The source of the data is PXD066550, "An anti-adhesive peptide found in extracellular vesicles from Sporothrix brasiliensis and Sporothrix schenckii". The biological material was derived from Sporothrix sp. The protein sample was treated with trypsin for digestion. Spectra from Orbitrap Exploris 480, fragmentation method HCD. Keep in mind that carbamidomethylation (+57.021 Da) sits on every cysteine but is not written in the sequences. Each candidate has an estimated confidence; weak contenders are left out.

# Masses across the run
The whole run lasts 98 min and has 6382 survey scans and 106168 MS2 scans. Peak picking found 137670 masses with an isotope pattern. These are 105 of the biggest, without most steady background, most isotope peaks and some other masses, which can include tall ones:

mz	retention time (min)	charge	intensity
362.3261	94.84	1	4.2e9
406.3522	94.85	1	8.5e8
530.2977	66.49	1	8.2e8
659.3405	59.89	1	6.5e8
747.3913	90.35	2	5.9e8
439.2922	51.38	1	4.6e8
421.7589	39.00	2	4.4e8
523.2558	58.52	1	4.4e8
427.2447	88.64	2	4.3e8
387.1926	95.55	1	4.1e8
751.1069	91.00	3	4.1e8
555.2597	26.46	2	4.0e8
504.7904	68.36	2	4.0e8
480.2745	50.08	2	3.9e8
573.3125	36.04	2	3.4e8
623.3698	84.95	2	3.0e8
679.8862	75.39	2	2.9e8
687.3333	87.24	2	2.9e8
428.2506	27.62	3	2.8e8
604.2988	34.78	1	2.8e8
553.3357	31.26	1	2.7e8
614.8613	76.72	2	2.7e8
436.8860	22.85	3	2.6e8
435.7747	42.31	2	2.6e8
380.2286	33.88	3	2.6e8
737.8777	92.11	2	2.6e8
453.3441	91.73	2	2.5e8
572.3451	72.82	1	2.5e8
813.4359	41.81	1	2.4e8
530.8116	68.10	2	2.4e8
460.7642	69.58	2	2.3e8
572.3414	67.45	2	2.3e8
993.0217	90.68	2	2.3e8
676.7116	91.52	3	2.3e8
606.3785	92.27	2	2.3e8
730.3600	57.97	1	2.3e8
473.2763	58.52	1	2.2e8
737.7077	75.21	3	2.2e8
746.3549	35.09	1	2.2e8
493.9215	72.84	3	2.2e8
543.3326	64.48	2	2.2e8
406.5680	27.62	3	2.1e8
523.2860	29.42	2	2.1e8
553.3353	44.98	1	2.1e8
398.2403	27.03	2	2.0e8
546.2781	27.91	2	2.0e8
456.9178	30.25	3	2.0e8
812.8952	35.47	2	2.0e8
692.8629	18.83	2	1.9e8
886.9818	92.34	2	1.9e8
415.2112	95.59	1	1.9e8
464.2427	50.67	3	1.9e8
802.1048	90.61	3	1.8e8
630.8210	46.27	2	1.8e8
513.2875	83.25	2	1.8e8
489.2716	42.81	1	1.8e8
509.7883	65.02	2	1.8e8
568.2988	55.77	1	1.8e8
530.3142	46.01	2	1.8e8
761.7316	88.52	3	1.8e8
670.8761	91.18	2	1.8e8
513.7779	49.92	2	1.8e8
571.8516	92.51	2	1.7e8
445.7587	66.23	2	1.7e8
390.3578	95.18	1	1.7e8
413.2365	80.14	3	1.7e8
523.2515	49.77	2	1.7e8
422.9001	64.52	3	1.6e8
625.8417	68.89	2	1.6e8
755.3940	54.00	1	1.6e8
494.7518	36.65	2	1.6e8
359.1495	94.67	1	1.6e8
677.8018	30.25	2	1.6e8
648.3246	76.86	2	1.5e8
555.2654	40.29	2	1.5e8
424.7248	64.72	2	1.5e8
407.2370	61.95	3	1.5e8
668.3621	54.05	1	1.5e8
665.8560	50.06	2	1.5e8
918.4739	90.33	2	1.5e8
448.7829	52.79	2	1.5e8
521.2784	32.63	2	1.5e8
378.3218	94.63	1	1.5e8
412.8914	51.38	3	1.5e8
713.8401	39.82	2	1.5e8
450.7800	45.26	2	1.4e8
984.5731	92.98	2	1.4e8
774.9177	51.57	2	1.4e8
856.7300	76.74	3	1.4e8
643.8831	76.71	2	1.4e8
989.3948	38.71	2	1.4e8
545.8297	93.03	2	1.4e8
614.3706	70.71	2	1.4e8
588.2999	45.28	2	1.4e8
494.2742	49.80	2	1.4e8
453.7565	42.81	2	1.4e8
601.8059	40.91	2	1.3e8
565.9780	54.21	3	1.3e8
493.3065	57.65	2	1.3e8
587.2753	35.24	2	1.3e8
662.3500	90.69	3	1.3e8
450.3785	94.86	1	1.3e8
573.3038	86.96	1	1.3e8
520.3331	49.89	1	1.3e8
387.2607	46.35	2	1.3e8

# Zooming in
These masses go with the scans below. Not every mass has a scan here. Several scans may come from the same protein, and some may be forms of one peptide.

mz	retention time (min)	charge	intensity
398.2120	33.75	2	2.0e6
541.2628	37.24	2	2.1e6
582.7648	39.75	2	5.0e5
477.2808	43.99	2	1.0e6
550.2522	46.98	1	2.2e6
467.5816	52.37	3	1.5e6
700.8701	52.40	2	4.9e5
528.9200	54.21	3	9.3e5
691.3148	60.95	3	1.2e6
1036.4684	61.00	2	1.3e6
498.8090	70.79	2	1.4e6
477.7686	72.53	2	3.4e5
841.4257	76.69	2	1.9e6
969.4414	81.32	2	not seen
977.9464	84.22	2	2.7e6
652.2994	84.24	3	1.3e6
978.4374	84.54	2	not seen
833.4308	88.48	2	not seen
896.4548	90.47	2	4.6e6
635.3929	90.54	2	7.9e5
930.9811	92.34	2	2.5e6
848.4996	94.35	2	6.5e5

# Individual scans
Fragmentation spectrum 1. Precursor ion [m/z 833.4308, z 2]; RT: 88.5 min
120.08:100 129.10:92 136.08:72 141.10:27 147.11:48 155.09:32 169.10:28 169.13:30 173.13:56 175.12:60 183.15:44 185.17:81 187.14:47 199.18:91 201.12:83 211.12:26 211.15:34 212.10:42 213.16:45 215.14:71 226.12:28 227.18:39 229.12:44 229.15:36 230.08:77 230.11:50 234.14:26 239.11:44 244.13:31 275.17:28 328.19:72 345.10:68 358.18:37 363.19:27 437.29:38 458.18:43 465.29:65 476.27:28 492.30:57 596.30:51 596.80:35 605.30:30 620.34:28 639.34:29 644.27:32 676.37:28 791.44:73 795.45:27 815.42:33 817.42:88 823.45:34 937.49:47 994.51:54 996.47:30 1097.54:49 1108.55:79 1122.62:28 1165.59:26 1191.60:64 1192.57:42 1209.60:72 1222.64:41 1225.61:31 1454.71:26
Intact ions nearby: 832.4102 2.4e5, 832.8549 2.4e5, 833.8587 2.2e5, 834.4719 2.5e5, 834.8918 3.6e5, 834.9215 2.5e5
Top hit: VLDLQDNTFTLMGAK [probable]
Source protein: Ran GAP Rna1 (rna1, A0ABP0BKX6, Sporothrix eucalyptigena)
Fragment matches: imm. F = 120.08 | y1-H2O = 129.10 | y1 = 147.11 | a2 = 185.17 | y2-NH3 = 201.12 | b2 = 213.16 | y3 = 275.17 | b3 = 328.19 | y6 = 620.34 | y10 = 1097.54

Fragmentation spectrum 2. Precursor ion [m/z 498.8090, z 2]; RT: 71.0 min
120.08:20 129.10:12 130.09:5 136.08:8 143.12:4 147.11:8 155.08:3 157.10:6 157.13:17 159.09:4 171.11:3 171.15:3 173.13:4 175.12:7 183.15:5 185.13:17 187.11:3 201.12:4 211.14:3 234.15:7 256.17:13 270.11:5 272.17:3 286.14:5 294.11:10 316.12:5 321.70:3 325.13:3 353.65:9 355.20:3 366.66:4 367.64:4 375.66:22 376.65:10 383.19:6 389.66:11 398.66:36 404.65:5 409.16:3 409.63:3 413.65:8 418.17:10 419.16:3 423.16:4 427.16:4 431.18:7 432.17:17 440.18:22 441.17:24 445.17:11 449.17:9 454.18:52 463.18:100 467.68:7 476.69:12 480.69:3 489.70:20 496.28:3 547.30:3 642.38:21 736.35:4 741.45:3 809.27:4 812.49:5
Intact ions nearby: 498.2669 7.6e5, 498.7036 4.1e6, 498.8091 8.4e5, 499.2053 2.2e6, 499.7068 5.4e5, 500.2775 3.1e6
Top hit: ALAVPGDLLK [likely]
Source protein: 3-oxoacyl-[acyl-carrier-protein] reductase (SEUCBS140593_000929, A0ABP0ATY0, Sporothrix eucalyptigena), if the peptide is right
Fragment matches: y1-H2O = 129.10 | y1-NH3 = 130.09 | y1 = 147.11 | a2 = 157.13 | b2 = 185.13 | b3 = 256.17 | y6++ = 321.70 | y6 = 642.38 | y7 = 741.45 | y8 = 812.49

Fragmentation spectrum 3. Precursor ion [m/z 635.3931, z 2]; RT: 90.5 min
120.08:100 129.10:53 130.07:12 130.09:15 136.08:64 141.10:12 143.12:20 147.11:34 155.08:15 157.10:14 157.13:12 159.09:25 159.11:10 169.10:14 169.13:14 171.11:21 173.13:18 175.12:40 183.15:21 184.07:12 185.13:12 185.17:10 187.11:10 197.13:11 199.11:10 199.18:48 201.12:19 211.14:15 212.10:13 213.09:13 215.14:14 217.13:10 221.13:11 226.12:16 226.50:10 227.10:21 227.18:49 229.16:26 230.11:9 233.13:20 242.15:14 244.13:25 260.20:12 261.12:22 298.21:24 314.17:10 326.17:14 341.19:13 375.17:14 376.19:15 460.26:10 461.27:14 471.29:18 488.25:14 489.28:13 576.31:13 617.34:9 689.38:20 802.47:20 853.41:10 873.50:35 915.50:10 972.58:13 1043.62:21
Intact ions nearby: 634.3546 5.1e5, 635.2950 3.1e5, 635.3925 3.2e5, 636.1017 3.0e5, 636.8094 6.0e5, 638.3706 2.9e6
Top hit: LLAVALLDNTVK [confident]
Source protein: Beta transducin (DIP2, A0ABP0DZ36, Sporothrix epigloea)
Fragment matches: y1-H2O = 129.10 | y1-NH3 = 130.09 | y1 = 147.11 | a2 = 199.18 | b2 = 227.18 | y2-NH3 = 229.16 | int AVA = 242.15 | b3 = 298.21 | y4 = 461.27 | y5 = 576.31 | y6 = 689.38 | y7 = 802.47 | y8 = 873.50 | y9 = 972.58 | y10 = 1043.62

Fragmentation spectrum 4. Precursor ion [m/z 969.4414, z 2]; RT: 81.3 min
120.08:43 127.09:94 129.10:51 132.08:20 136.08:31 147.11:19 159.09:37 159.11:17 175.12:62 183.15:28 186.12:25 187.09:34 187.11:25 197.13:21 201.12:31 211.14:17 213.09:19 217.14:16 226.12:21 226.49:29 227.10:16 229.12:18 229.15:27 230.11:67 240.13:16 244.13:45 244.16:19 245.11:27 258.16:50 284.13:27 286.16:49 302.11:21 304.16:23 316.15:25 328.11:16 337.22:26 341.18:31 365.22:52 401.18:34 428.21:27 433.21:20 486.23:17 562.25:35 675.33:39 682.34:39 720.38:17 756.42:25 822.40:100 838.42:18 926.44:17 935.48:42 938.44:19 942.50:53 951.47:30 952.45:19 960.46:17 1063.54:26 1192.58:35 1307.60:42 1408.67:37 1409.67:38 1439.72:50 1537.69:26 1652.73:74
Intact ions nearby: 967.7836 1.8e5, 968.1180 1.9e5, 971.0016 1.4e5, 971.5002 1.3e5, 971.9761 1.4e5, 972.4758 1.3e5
Top hit: VWDETDEQIFLEEER [confident]
Source protein: Beta transducin (DIP2, A0ABP0DZ36, Sporothrix epigloea) (or a close relative)
Fragment matches: imm. F = 120.08 | imm. W = 159.09 | y1 = 175.12 | a2 = 258.16 | b2 = 286.16 | y2 = 304.16 | b3 = 401.18 | y3 = 433.21 | y4 = 562.25 | y5 = 675.33 | y6 = 822.40 | y7 = 935.48 | y8 = 1063.54 | y9 = 1192.58 | y10 = 1307.60 | y11 = 1408.67 | y11 iso1 = 1409.67 | y12 = 1537.69 | y13 = 1652.73

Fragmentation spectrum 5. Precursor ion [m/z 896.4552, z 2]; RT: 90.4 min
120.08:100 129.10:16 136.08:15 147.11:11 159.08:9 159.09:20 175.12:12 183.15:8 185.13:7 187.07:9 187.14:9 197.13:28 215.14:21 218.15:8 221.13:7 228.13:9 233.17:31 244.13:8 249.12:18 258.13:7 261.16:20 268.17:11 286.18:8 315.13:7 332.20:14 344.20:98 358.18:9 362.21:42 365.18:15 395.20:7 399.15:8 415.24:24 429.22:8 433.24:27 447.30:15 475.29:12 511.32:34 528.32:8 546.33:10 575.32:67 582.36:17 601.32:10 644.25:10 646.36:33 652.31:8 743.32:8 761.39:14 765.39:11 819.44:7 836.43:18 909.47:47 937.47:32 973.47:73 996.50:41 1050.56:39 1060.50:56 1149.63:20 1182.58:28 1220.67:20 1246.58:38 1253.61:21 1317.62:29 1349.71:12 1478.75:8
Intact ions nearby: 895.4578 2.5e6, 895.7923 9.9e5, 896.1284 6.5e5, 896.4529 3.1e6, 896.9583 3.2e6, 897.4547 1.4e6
Top hit: LTFIAWSPDDAPIM[+15.9949]AK [confident]
Source protein: Cofilin (COF1, A0ABP0D9T0, Sporothrix epigloea)
Fragment matches: imm. F = 120.08 | y1-H2O = 129.10 | y1 = 147.11 | int DA-CO = 159.08 | imm. W = 159.09 | int IA = 185.13 | int DA = 187.07 | a2 = 187.14 | b2-H2O = 197.13 | b2 = 215.14 | y2 = 218.15 | int TF-CO = 221.13 | int FI-CO = 233.17 | int TF = 249.12 | int AW = 258.13 | int FI = 261.16 | int FIA = 332.20 | b3-H2O = 344.20 | int PIM[+15.9949] = 358.18 | b3 = 362.21 | y3 = 365.18 | int PDDA = 399.15 | int APIM[+15.9949] = 429.22 | int TFIA = 433.24 | a4 = 447.30 | b4 = 475.29 | y5-CH4SO = 511.32 | b5-H2O = 528.32 | b5 = 546.33 | y5 = 575.32 | y6-CH4SO = 582.36 | y6 = 646.36 | y7 = 761.39 | b7 = 819.44 | y9-CH4SO = 909.47 | y9 = 973.47 | y10-CH4SO = 996.50 | y10 = 1060.50 | y11-CH4SO = 1182.58 | y11 = 1246.58 | y12-CH4SO = 1253.61 | y12 = 1317.62

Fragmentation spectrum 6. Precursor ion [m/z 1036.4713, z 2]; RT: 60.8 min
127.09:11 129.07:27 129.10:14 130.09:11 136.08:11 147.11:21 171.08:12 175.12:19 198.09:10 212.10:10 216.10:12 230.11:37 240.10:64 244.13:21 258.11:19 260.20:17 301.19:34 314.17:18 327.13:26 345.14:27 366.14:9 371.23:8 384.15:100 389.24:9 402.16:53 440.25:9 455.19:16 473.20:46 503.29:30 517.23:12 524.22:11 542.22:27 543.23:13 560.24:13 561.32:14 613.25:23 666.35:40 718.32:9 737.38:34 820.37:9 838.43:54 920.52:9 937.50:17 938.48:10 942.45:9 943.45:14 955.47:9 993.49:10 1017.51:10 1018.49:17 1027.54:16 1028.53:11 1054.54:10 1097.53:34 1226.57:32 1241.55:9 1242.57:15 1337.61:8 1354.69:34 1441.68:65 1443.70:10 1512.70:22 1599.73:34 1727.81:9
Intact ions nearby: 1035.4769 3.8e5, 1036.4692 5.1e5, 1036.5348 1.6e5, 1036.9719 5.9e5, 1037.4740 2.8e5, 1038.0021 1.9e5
Top hit: [+42.0106]-SQSGASASQECVTAYNELK [confident]
Source protein: Cofilin (COF1, A0ABP0D9T0, Sporothrix epigloea)
Fragment matches: int GA = 129.07 | y1-H2O = 129.10 | y1-NH3 = 130.09 | imm. Y = 136.08 | y1 = 147.11 | int QS-H2O = 198.09 | int QS = 216.10 | a2 = 230.11 | b2-H2O = 240.10 | b2 = 258.11 | y2 = 260.20 | b3-H2O = 327.13 | b3 = 345.14 | y3-H2O = 371.23 | b4-H2O = 384.15 | y3 = 389.24 | b4 = 402.16 | b5-H2O = 455.19 | b5 = 473.20 | y4 = 503.29 | b6-H2O = 542.22 | b6 = 560.24 | b7-H2O = 613.25 | y5 = 666.35 | y6 = 737.38 | y7 = 838.43 | y8 = 937.50 | y9 = 1097.53 | y10 = 1226.57 | y11-NH3 = 1337.61 | y12 = 1441.68 | y13 = 1512.70 | y14 = 1599.73

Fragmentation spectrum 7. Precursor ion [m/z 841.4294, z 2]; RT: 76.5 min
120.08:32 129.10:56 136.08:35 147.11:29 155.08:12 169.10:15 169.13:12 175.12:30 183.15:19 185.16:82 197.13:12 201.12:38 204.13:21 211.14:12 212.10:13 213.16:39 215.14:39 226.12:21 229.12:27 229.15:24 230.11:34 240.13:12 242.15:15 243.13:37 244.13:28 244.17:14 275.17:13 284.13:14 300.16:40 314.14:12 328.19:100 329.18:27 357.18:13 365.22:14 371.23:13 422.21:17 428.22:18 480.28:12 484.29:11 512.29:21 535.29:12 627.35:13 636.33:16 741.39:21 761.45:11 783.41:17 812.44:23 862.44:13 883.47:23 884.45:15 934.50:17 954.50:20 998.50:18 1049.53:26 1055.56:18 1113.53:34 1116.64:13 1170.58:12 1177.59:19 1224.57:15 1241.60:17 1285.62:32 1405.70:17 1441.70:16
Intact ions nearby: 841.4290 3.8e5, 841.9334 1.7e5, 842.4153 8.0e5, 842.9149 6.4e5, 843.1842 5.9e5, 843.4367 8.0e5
Against scan 1, this peptide measures about 16.00 Da heavier. Recurring here: that scan's b2, b3, y1 and y3. Shifted by that mass: scan 1's y6 to 636.33, y10 to 1113.53.
Top hit: VLDLQDNTFTLM[+15.9949]GAK [confident]
Source protein: Ran GAP Rna1 (rna1, A0ABP0BKX6, Sporothrix eucalyptigena)
Fragment matches: imm. F = 120.08 | y1-H2O = 129.10 | y1 = 147.11 | a2 = 185.16 | y2-NH3 = 201.12 | b2 = 213.16 | y3 = 275.17 | b3 = 328.19 | int DLQ = 357.18 | y4 = 422.21 | y5 = 535.29 | y6 = 636.33 | y7 = 783.41 | y8 = 884.45 | y9-CH4SO = 934.50 | y9 = 998.50 | y10-CH4SO = 1049.53 | y10 = 1113.53 | y11-CH4SO = 1177.59 | y11-NH3 = 1224.57 | y11 = 1241.60 | y13-CH4SO = 1405.70

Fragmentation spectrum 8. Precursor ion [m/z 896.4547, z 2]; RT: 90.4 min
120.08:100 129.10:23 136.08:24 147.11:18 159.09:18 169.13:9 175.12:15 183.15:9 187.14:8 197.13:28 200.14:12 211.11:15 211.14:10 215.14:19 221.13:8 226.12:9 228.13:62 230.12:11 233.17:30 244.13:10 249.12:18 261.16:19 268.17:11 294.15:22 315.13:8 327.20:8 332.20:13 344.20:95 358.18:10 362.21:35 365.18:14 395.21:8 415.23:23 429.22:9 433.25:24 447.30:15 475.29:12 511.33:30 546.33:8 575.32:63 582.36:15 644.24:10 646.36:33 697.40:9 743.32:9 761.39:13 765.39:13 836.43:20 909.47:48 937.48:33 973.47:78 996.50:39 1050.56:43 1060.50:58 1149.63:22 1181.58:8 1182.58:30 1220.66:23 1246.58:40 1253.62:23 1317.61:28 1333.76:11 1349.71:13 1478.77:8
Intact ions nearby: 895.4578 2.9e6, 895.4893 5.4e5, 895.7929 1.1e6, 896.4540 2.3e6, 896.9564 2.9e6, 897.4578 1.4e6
The same precursor as scan 5 and at about the same time. The peaks in common include that scan's y1, y5, y6, y7, y9, y10, y11 and y12.
Top hit: LTFIAWSPDDAPIM[+15.9949]AK [confident]
Source protein: Cofilin (COF1, A0ABP0D9T0, Sporothrix epigloea)
Fragment matches: imm. F = 120.08 | y1-H2O = 129.10 | y1 = 147.11 | imm. W = 159.09 | int PI-CO = 183.15 | a2 = 187.14 | b2-H2O = 197.13 | y2-H2O = 200.14 | int PI = 211.14 | b2 = 215.14 | int TF-CO = 221.13 | int FI-CO = 233.17 | int TF = 249.12 | int FI = 261.16 | int FIA = 332.20 | b3-H2O = 344.20 | int PIM[+15.9949] = 358.18 | b3 = 362.21 | int APIM[+15.9949] = 429.22 | int TFIA = 433.25 | a4 = 447.30 | b4 = 475.29 | y5-CH4SO = 511.33 | b5 = 546.33 | y5 = 575.32 | y6-CH4SO = 582.36 | y6 = 646.36 | y7 = 761.39 | y9-CH4SO = 909.47 | y9 = 973.47 | y10-CH4SO = 996.50 | y10 = 1060.50 | y11-CH4SO = 1182.58 | y11 = 1246.58 | y12-CH4SO = 1253.62 | y12 = 1317.61

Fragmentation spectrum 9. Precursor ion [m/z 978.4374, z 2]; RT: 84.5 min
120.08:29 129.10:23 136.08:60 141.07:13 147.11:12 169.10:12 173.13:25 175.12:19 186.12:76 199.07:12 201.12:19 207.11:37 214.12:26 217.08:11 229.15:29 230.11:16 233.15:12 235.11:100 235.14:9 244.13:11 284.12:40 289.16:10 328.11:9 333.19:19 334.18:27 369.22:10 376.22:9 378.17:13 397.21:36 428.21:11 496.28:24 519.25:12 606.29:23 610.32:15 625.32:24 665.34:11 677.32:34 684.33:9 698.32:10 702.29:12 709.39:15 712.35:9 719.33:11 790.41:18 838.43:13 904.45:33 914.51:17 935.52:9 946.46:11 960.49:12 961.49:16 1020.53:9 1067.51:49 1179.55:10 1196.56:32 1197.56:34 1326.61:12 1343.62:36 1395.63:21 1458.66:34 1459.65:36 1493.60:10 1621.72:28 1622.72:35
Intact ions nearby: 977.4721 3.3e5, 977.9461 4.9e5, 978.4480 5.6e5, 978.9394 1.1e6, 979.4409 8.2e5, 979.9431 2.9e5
Top hit: YAVYDFEYNLASGEGTR at M+1 [possible]
Source protein: Cofilin (COF1, A0ABP0D9T0, Sporothrix epigloea), if the peptide is right
Fragment matches: imm. F = 120.08 | imm. Y = 136.08 | y1 = 175.12 | a2 = 207.11 | b2 = 235.11 | y3 = 333.19 | b3 = 334.18 | int VYD = 378.17 | y5 = 519.25 | y6 = 606.29 | y7 = 677.32 | y8 = 790.41 | y9 = 904.45 | y10 = 1067.51 | y11 = 1196.56 | y11 iso1 = 1197.56 | y12 = 1343.62 | y13 = 1458.66 | y13 iso1 = 1459.65 | y14 = 1621.72 | b14 = 1622.72

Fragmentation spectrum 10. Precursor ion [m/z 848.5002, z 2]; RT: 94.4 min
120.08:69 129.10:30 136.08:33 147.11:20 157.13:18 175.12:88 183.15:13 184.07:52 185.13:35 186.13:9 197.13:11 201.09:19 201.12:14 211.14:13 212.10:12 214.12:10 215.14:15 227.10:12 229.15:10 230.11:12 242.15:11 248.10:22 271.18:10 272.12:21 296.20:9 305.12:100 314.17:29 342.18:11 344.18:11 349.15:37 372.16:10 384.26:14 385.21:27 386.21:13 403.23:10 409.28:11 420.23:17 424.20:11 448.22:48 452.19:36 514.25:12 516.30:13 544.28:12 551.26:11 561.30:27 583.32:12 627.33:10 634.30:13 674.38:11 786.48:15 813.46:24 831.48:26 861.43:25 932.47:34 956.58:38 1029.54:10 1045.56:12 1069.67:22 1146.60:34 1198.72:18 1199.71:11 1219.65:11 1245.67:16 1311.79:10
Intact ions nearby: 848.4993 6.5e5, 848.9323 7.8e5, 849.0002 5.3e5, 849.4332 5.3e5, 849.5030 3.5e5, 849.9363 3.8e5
Top hit: IAEALELGLADLNLLK [likely]; alternatively IAEALELGLADLNILK [unlikely]
I/L variants: identical fragment masses.
Source protein: Beta transducin (DIP2, A0ABP0DZ36, Sporothrix epigloea)
Fragment matches (first sequence): y1-H2O = 129.10 | y1 = 147.11 | a2 = 157.13 | b2 = 185.13 | b3 = 314.17 | b4 = 385.21 | b6 = 627.33 | y7 = 786.48 | y9 = 956.58 | y10 = 1069.67 | y11 = 1198.72 | y12 = 1311.79

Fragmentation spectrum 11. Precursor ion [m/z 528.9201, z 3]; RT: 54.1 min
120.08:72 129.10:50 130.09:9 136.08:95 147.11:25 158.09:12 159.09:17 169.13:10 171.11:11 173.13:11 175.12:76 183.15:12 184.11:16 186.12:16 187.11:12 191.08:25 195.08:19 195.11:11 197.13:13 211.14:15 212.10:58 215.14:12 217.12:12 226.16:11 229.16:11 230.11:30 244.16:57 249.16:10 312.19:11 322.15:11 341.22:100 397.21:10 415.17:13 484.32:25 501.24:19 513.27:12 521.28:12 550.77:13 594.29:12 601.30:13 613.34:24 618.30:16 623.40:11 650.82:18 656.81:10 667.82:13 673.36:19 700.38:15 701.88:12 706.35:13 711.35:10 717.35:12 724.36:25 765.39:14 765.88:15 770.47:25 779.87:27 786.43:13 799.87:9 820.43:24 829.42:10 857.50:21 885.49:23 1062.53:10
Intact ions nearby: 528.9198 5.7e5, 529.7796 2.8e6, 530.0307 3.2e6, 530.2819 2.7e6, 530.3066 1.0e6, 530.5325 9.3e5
Top hit: YWDGDKFEQIQR [probable]
Source protein: Beta transducin (DIP2, A0ABP0DZ36, Sporothrix epigloea)
Fragment matches: imm. F = 120.08 | imm. Y = 136.08 | y1-NH3 = 158.09 | imm. W = 159.09 | y1 = 175.12 | a2 = 322.15 | y10++ = 618.30 | y5 = 673.36 | y11++ = 711.35 | y6 = 820.43

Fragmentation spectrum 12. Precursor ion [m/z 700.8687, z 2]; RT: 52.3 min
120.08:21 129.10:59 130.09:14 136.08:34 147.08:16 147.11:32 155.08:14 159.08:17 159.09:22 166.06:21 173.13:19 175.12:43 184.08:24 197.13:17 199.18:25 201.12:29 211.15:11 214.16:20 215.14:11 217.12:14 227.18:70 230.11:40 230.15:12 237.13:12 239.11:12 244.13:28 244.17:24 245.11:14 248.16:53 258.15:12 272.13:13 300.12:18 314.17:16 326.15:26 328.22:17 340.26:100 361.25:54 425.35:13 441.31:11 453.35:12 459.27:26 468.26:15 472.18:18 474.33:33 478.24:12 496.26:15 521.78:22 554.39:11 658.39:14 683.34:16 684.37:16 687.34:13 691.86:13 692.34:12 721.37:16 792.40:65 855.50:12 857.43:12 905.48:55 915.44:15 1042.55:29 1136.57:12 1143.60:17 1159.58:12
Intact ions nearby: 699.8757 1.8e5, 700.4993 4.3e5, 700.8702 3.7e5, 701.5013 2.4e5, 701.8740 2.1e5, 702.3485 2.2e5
Top hit: SAVTHLAFDGAGVR [confident]
Source protein: Beta transducin (DIP2, A0ABP0DZ36, Sporothrix epigloea)
Fragment matches: imm. F = 120.08 | b2 = 159.08 | y1 = 175.12 | a3 = 230.15 | b3 = 258.15 | y5 = 459.27 | a5 = 468.26 | b5-H2O = 478.24 | b5 = 496.26 | y10++ = 521.78 | p-H2O++ = 691.86 | y7 = 721.37 | y8 = 792.40 | y9 = 905.48 | y10 = 1042.55 | y11 = 1143.60

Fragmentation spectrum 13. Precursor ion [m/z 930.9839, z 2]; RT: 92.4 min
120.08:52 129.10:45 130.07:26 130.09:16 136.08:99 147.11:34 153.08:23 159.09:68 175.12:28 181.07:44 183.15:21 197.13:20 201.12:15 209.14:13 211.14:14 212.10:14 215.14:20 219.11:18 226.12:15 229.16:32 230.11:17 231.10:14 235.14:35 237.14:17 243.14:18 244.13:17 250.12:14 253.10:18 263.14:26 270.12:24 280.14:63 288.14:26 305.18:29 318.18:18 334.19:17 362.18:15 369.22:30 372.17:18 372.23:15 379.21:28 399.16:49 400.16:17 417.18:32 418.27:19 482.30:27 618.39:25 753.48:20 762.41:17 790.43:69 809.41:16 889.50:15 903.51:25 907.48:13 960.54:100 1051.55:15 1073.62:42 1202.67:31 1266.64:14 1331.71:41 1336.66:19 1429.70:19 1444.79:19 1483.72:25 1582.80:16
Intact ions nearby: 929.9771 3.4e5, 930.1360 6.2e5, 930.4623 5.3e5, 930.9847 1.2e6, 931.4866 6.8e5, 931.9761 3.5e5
Top hit: unassigned

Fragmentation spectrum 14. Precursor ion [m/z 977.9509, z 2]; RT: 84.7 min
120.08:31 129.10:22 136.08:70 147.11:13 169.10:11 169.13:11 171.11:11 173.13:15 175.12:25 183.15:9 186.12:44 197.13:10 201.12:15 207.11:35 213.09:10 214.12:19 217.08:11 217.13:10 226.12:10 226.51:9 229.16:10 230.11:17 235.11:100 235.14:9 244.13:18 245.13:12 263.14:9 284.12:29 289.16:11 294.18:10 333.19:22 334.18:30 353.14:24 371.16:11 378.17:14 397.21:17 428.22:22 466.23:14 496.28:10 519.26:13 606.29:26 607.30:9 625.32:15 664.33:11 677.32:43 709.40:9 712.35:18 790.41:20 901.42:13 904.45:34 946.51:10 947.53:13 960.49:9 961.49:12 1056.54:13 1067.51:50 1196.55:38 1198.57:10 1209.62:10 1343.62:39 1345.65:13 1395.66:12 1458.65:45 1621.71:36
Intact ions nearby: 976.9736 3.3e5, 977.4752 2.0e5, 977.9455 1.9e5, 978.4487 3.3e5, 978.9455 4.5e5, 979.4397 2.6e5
Top hit: YAVYDFEYNLASGEGTR [confident]
Source protein: Cofilin (COF1, A0ABP0D9T0, Sporothrix epigloea)
Fragment matches: imm. F = 120.08 | imm. Y = 136.08 | int AV = 171.11 | y1 = 175.12 | a2 = 207.11 | b2 = 235.11 | int VY = 263.14 | y3 = 333.19 | b3 = 334.18 | int VYD = 378.17 | y5 = 519.26 | y6 = 606.29 | y7 = 677.32 | y8 = 790.41 | y9 = 904.45 | y10 = 1067.51 | y11 = 1196.55 | y12 = 1343.62 | y13 = 1458.65 | y14 = 1621.71

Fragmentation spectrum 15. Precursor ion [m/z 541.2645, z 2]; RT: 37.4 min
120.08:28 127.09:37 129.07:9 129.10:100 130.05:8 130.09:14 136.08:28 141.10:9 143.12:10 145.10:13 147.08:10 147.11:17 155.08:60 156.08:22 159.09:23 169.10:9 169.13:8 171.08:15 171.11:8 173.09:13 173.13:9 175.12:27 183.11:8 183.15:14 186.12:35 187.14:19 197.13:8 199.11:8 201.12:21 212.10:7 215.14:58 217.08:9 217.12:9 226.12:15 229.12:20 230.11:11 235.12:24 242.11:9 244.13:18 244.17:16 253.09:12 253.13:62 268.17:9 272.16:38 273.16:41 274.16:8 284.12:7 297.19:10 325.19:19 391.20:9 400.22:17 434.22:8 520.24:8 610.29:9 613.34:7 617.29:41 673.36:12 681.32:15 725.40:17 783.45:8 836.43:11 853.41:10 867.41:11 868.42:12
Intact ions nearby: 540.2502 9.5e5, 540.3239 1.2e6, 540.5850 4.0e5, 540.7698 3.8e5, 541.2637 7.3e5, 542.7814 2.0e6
Top hit: LDTAADLEPH [likely]
Source protein: Ran GAP Rna1 (rna1, A0ABP0BKX6, Sporothrix eucalyptigena), if the peptide is right
Fragment matches: y1 = 156.08 | a2 = 201.12 | b2 = 229.12 | y2-H2O = 235.12 | y2 = 253.13 | y5 = 610.29 | y6 = 681.32 | y8 = 853.41

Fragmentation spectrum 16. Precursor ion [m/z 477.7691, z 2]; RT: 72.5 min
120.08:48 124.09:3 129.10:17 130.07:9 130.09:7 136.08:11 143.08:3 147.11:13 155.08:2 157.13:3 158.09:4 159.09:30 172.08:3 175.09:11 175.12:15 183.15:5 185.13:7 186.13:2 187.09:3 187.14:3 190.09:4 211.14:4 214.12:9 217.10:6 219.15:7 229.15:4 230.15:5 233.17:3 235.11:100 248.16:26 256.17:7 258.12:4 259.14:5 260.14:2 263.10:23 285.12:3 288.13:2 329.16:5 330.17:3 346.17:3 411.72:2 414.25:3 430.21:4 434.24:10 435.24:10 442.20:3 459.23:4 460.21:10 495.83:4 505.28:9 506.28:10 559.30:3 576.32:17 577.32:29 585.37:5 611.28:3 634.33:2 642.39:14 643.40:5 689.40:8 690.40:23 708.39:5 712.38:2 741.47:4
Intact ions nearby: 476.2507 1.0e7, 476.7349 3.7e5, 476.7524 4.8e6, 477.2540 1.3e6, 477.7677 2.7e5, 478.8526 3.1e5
Top hit: VFFVDSLK [probable]
Source protein: Beta transducin (DIP2, A0ABP0DZ36, Sporothrix epigloea)
Fragment matches: imm. F = 120.08 | y1-H2O = 129.10 | y1-NH3 = 130.09 | y1 = 147.11 | a2 = 219.15 | y6 = 708.39

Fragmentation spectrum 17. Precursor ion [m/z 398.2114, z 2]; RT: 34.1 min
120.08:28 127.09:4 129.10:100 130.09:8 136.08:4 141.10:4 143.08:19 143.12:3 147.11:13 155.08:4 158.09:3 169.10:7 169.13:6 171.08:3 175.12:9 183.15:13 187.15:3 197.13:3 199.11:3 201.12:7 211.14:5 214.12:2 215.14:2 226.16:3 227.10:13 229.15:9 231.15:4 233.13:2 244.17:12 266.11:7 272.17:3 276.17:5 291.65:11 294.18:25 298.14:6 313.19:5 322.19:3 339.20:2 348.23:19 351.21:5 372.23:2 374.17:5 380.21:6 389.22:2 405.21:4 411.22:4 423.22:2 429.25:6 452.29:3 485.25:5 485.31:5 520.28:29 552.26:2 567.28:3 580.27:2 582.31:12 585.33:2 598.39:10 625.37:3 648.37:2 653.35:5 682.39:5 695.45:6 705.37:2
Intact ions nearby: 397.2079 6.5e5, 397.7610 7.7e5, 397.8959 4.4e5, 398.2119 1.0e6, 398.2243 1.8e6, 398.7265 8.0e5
Top hit: AAAPYFR [confident]
Source protein: 3-oxoacyl-[acyl-carrier-protein] reductase (SEUCBS140593_000929, A0ABP0ATY0, Sporothrix eucalyptigena)
Fragment matches: imm. F = 120.08 | imm. Y = 136.08 | b2 = 143.08 | y1-NH3 = 158.09 | y1 = 175.12 | b3 = 214.12 | y4++ = 291.65 | y2 = 322.19 | y3 = 485.25 | y4 = 582.31 | y5 = 653.35

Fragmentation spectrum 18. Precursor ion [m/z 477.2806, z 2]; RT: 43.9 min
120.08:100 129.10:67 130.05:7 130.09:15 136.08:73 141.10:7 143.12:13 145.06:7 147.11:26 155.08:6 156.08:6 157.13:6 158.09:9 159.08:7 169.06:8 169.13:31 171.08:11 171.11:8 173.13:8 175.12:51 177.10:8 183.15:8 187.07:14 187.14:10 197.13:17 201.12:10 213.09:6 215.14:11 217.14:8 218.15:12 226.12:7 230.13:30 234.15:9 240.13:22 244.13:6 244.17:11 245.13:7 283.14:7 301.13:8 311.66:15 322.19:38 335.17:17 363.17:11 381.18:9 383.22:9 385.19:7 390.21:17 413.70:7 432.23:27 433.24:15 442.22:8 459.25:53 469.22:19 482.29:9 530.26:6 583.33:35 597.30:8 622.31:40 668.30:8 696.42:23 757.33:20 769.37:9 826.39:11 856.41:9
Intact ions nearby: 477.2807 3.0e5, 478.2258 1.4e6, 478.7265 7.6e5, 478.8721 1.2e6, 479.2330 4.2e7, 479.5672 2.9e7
Top hit: no reliable match

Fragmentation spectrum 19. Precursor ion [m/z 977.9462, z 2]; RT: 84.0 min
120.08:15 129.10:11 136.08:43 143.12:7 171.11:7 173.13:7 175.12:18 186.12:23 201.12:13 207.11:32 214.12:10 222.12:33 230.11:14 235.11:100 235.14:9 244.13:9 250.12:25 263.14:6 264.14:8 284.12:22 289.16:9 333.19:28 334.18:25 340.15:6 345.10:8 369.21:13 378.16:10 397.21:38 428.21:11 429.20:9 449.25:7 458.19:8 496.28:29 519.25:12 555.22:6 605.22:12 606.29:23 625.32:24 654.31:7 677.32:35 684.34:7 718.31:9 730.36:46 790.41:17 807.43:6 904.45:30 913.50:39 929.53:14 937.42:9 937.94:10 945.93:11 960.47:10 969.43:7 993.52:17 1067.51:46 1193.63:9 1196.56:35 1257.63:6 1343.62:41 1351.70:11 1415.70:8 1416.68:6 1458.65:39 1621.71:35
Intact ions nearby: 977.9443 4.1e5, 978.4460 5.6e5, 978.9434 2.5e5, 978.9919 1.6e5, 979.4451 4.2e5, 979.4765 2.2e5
The same precursor as scan 14. Shared peaks include scan 14's y7, y8, y9, y10, y11, y12, y13 and y14.
Top hit: YAVYDFEYNLASGEGTR [confident]
Source protein: Cofilin (COF1, A0ABP0D9T0, Sporothrix epigloea)
Fragment matches: imm. F = 120.08 | imm. Y = 136.08 | int AV-CO = 143.12 | int AV = 171.11 | y1 = 175.12 | a2 = 207.11 | b2 = 235.11 | int VY-CO = 235.14 | int VY = 263.14 | y3 = 333.19 | b3 = 334.18 | int VYD = 378.16 | y5 = 519.25 | y6 = 606.29 | y7 = 677.32 | y8 = 790.41 | y9 = 904.45 | p-NH3++ = 969.43 | y10 = 1067.51 | y11 = 1196.56 | y12 = 1343.62 | y13 = 1458.65 | y14 = 1621.71

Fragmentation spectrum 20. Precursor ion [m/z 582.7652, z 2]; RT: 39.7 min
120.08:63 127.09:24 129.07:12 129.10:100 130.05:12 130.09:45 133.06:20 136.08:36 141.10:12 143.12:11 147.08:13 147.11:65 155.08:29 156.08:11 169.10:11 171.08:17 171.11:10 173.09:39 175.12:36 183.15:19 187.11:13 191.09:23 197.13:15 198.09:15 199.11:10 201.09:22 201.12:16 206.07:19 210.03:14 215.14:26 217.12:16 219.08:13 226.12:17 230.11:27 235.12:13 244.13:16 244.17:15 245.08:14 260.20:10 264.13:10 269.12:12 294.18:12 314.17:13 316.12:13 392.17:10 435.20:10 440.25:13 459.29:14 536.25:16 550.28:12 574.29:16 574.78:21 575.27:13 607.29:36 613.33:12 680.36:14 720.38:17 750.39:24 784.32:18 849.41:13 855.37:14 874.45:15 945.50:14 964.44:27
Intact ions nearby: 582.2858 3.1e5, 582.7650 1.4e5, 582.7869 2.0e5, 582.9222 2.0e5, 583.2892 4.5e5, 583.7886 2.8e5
Top hit: AEDELATMER [confident]
Source protein: Peptidase S54 rhomboid domain-containing protein (SEUCBS140593_005699, A0ABP0BZH4, Sporothrix eucalyptigena)
Fragment matches: a2 = 173.09 | y1 = 175.12 | b2 = 201.09 | b3 = 316.12 | y3 = 435.20 | y4 = 536.25 | y5 = 607.29 | y6 = 720.38 | y7 = 849.41 | y8 = 964.44

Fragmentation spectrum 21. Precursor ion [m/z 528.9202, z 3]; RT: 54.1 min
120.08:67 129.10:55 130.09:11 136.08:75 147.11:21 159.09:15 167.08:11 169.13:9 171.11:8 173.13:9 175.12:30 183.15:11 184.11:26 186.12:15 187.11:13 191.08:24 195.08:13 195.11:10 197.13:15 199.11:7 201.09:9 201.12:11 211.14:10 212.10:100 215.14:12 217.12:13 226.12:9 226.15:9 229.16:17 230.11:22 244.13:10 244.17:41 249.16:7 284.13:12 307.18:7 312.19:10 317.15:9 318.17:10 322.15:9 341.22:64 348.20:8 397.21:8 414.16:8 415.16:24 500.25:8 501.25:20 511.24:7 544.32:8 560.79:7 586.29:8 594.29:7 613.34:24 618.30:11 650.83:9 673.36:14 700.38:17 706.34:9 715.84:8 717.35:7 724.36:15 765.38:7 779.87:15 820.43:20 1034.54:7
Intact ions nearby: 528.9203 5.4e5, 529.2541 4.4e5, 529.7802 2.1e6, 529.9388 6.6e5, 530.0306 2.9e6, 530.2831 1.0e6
Same precursor as scan 11 and at about the same time. Shared peaks include scan 11's y1, y5, y6 and y10++.
Top hit: YWDGDKFEQIQR [confident]
Source protein: Beta transducin (DIP2, A0ABP0DZ36, Sporothrix epigloea)
Fragment matches: imm. F = 120.08 | imm. Y = 136.08 | imm. W = 159.09 | y1 = 175.12 | a2 = 322.15 | y4 = 544.32 | y9++ = 560.79 | y10++ = 618.30 | y5 = 673.36 | y6 = 820.43

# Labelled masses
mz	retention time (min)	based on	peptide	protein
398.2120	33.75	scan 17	AAAPYFR	3-oxoacyl-[acyl-carrier-protein] reductase (A0ABP0ATY0)
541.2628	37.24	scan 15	LDTAADLEPH (uncertain)	rna1, if the peptide is right
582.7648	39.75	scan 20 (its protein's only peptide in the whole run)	AEDELATMER	Peptidase S54 rhomboid domain-containing protein (A0ABP0BZH4) (rests on one peptide)
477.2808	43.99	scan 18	unknown	-
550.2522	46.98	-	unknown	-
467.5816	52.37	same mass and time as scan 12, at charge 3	SAVTHLAFDGAGVR	DIP2
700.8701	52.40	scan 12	SAVTHLAFDGAGVR	DIP2
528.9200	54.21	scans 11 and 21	YWDGDKFEQIQR	DIP2
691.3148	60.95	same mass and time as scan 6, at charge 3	[+42.0106]-SQSGASASQECVTAYNELK	COF1
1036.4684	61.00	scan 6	[+42.0106]-SQSGASASQECVTAYNELK	COF1
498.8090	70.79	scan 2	ALAVPGDLLK (uncertain)	3-oxoacyl-[acyl-carrier-protein] reductase (A0ABP0ATY0), if the peptide is right
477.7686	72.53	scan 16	VFFVDSLK	DIP2
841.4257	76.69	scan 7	VLDLQDNTFTLM[+15.9949]GAK	rna1
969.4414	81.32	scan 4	VWDETDEQIFLEEER	DIP2 (or a close relative)
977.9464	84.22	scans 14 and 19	YAVYDFEYNLASGEGTR	COF1
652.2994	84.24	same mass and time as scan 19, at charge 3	YAVYDFEYNLASGEGTR	COF1
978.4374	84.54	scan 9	YAVYDFEYNLASGEGTR at M+1 (only a guess)	COF1, if the peptide is right
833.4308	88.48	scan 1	VLDLQDNTFTLMGAK	rna1
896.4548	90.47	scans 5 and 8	LTFIAWSPDDAPIM[+15.9949]AK	COF1
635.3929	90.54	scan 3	LLAVALLDNTVK	DIP2
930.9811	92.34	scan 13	unknown	-
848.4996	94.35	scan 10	IAEALELGLADLNLLK (I or L uncertain)	DIP2

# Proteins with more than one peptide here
- Scans 3, 4, 10, 11, 12, 16 and 21: 6 peptides of Beta transducin (DIP2, A0ABP0DZ36, Sporothrix epigloea). These scans cover residues 123-136, 622-641, 723-734, 765-779 and 833-848 of its 1020 residues. 1 of the peptides could also come from a close relative.
- Scans 5, 6, 8, 14 and 19: 3 peptides of Cofilin (COF1, A0ABP0D9T0, Sporothrix epigloea). These scans cover residues 2-20, 74-90 and 93-108 of its 151 residues. Scan 9 may belong here too.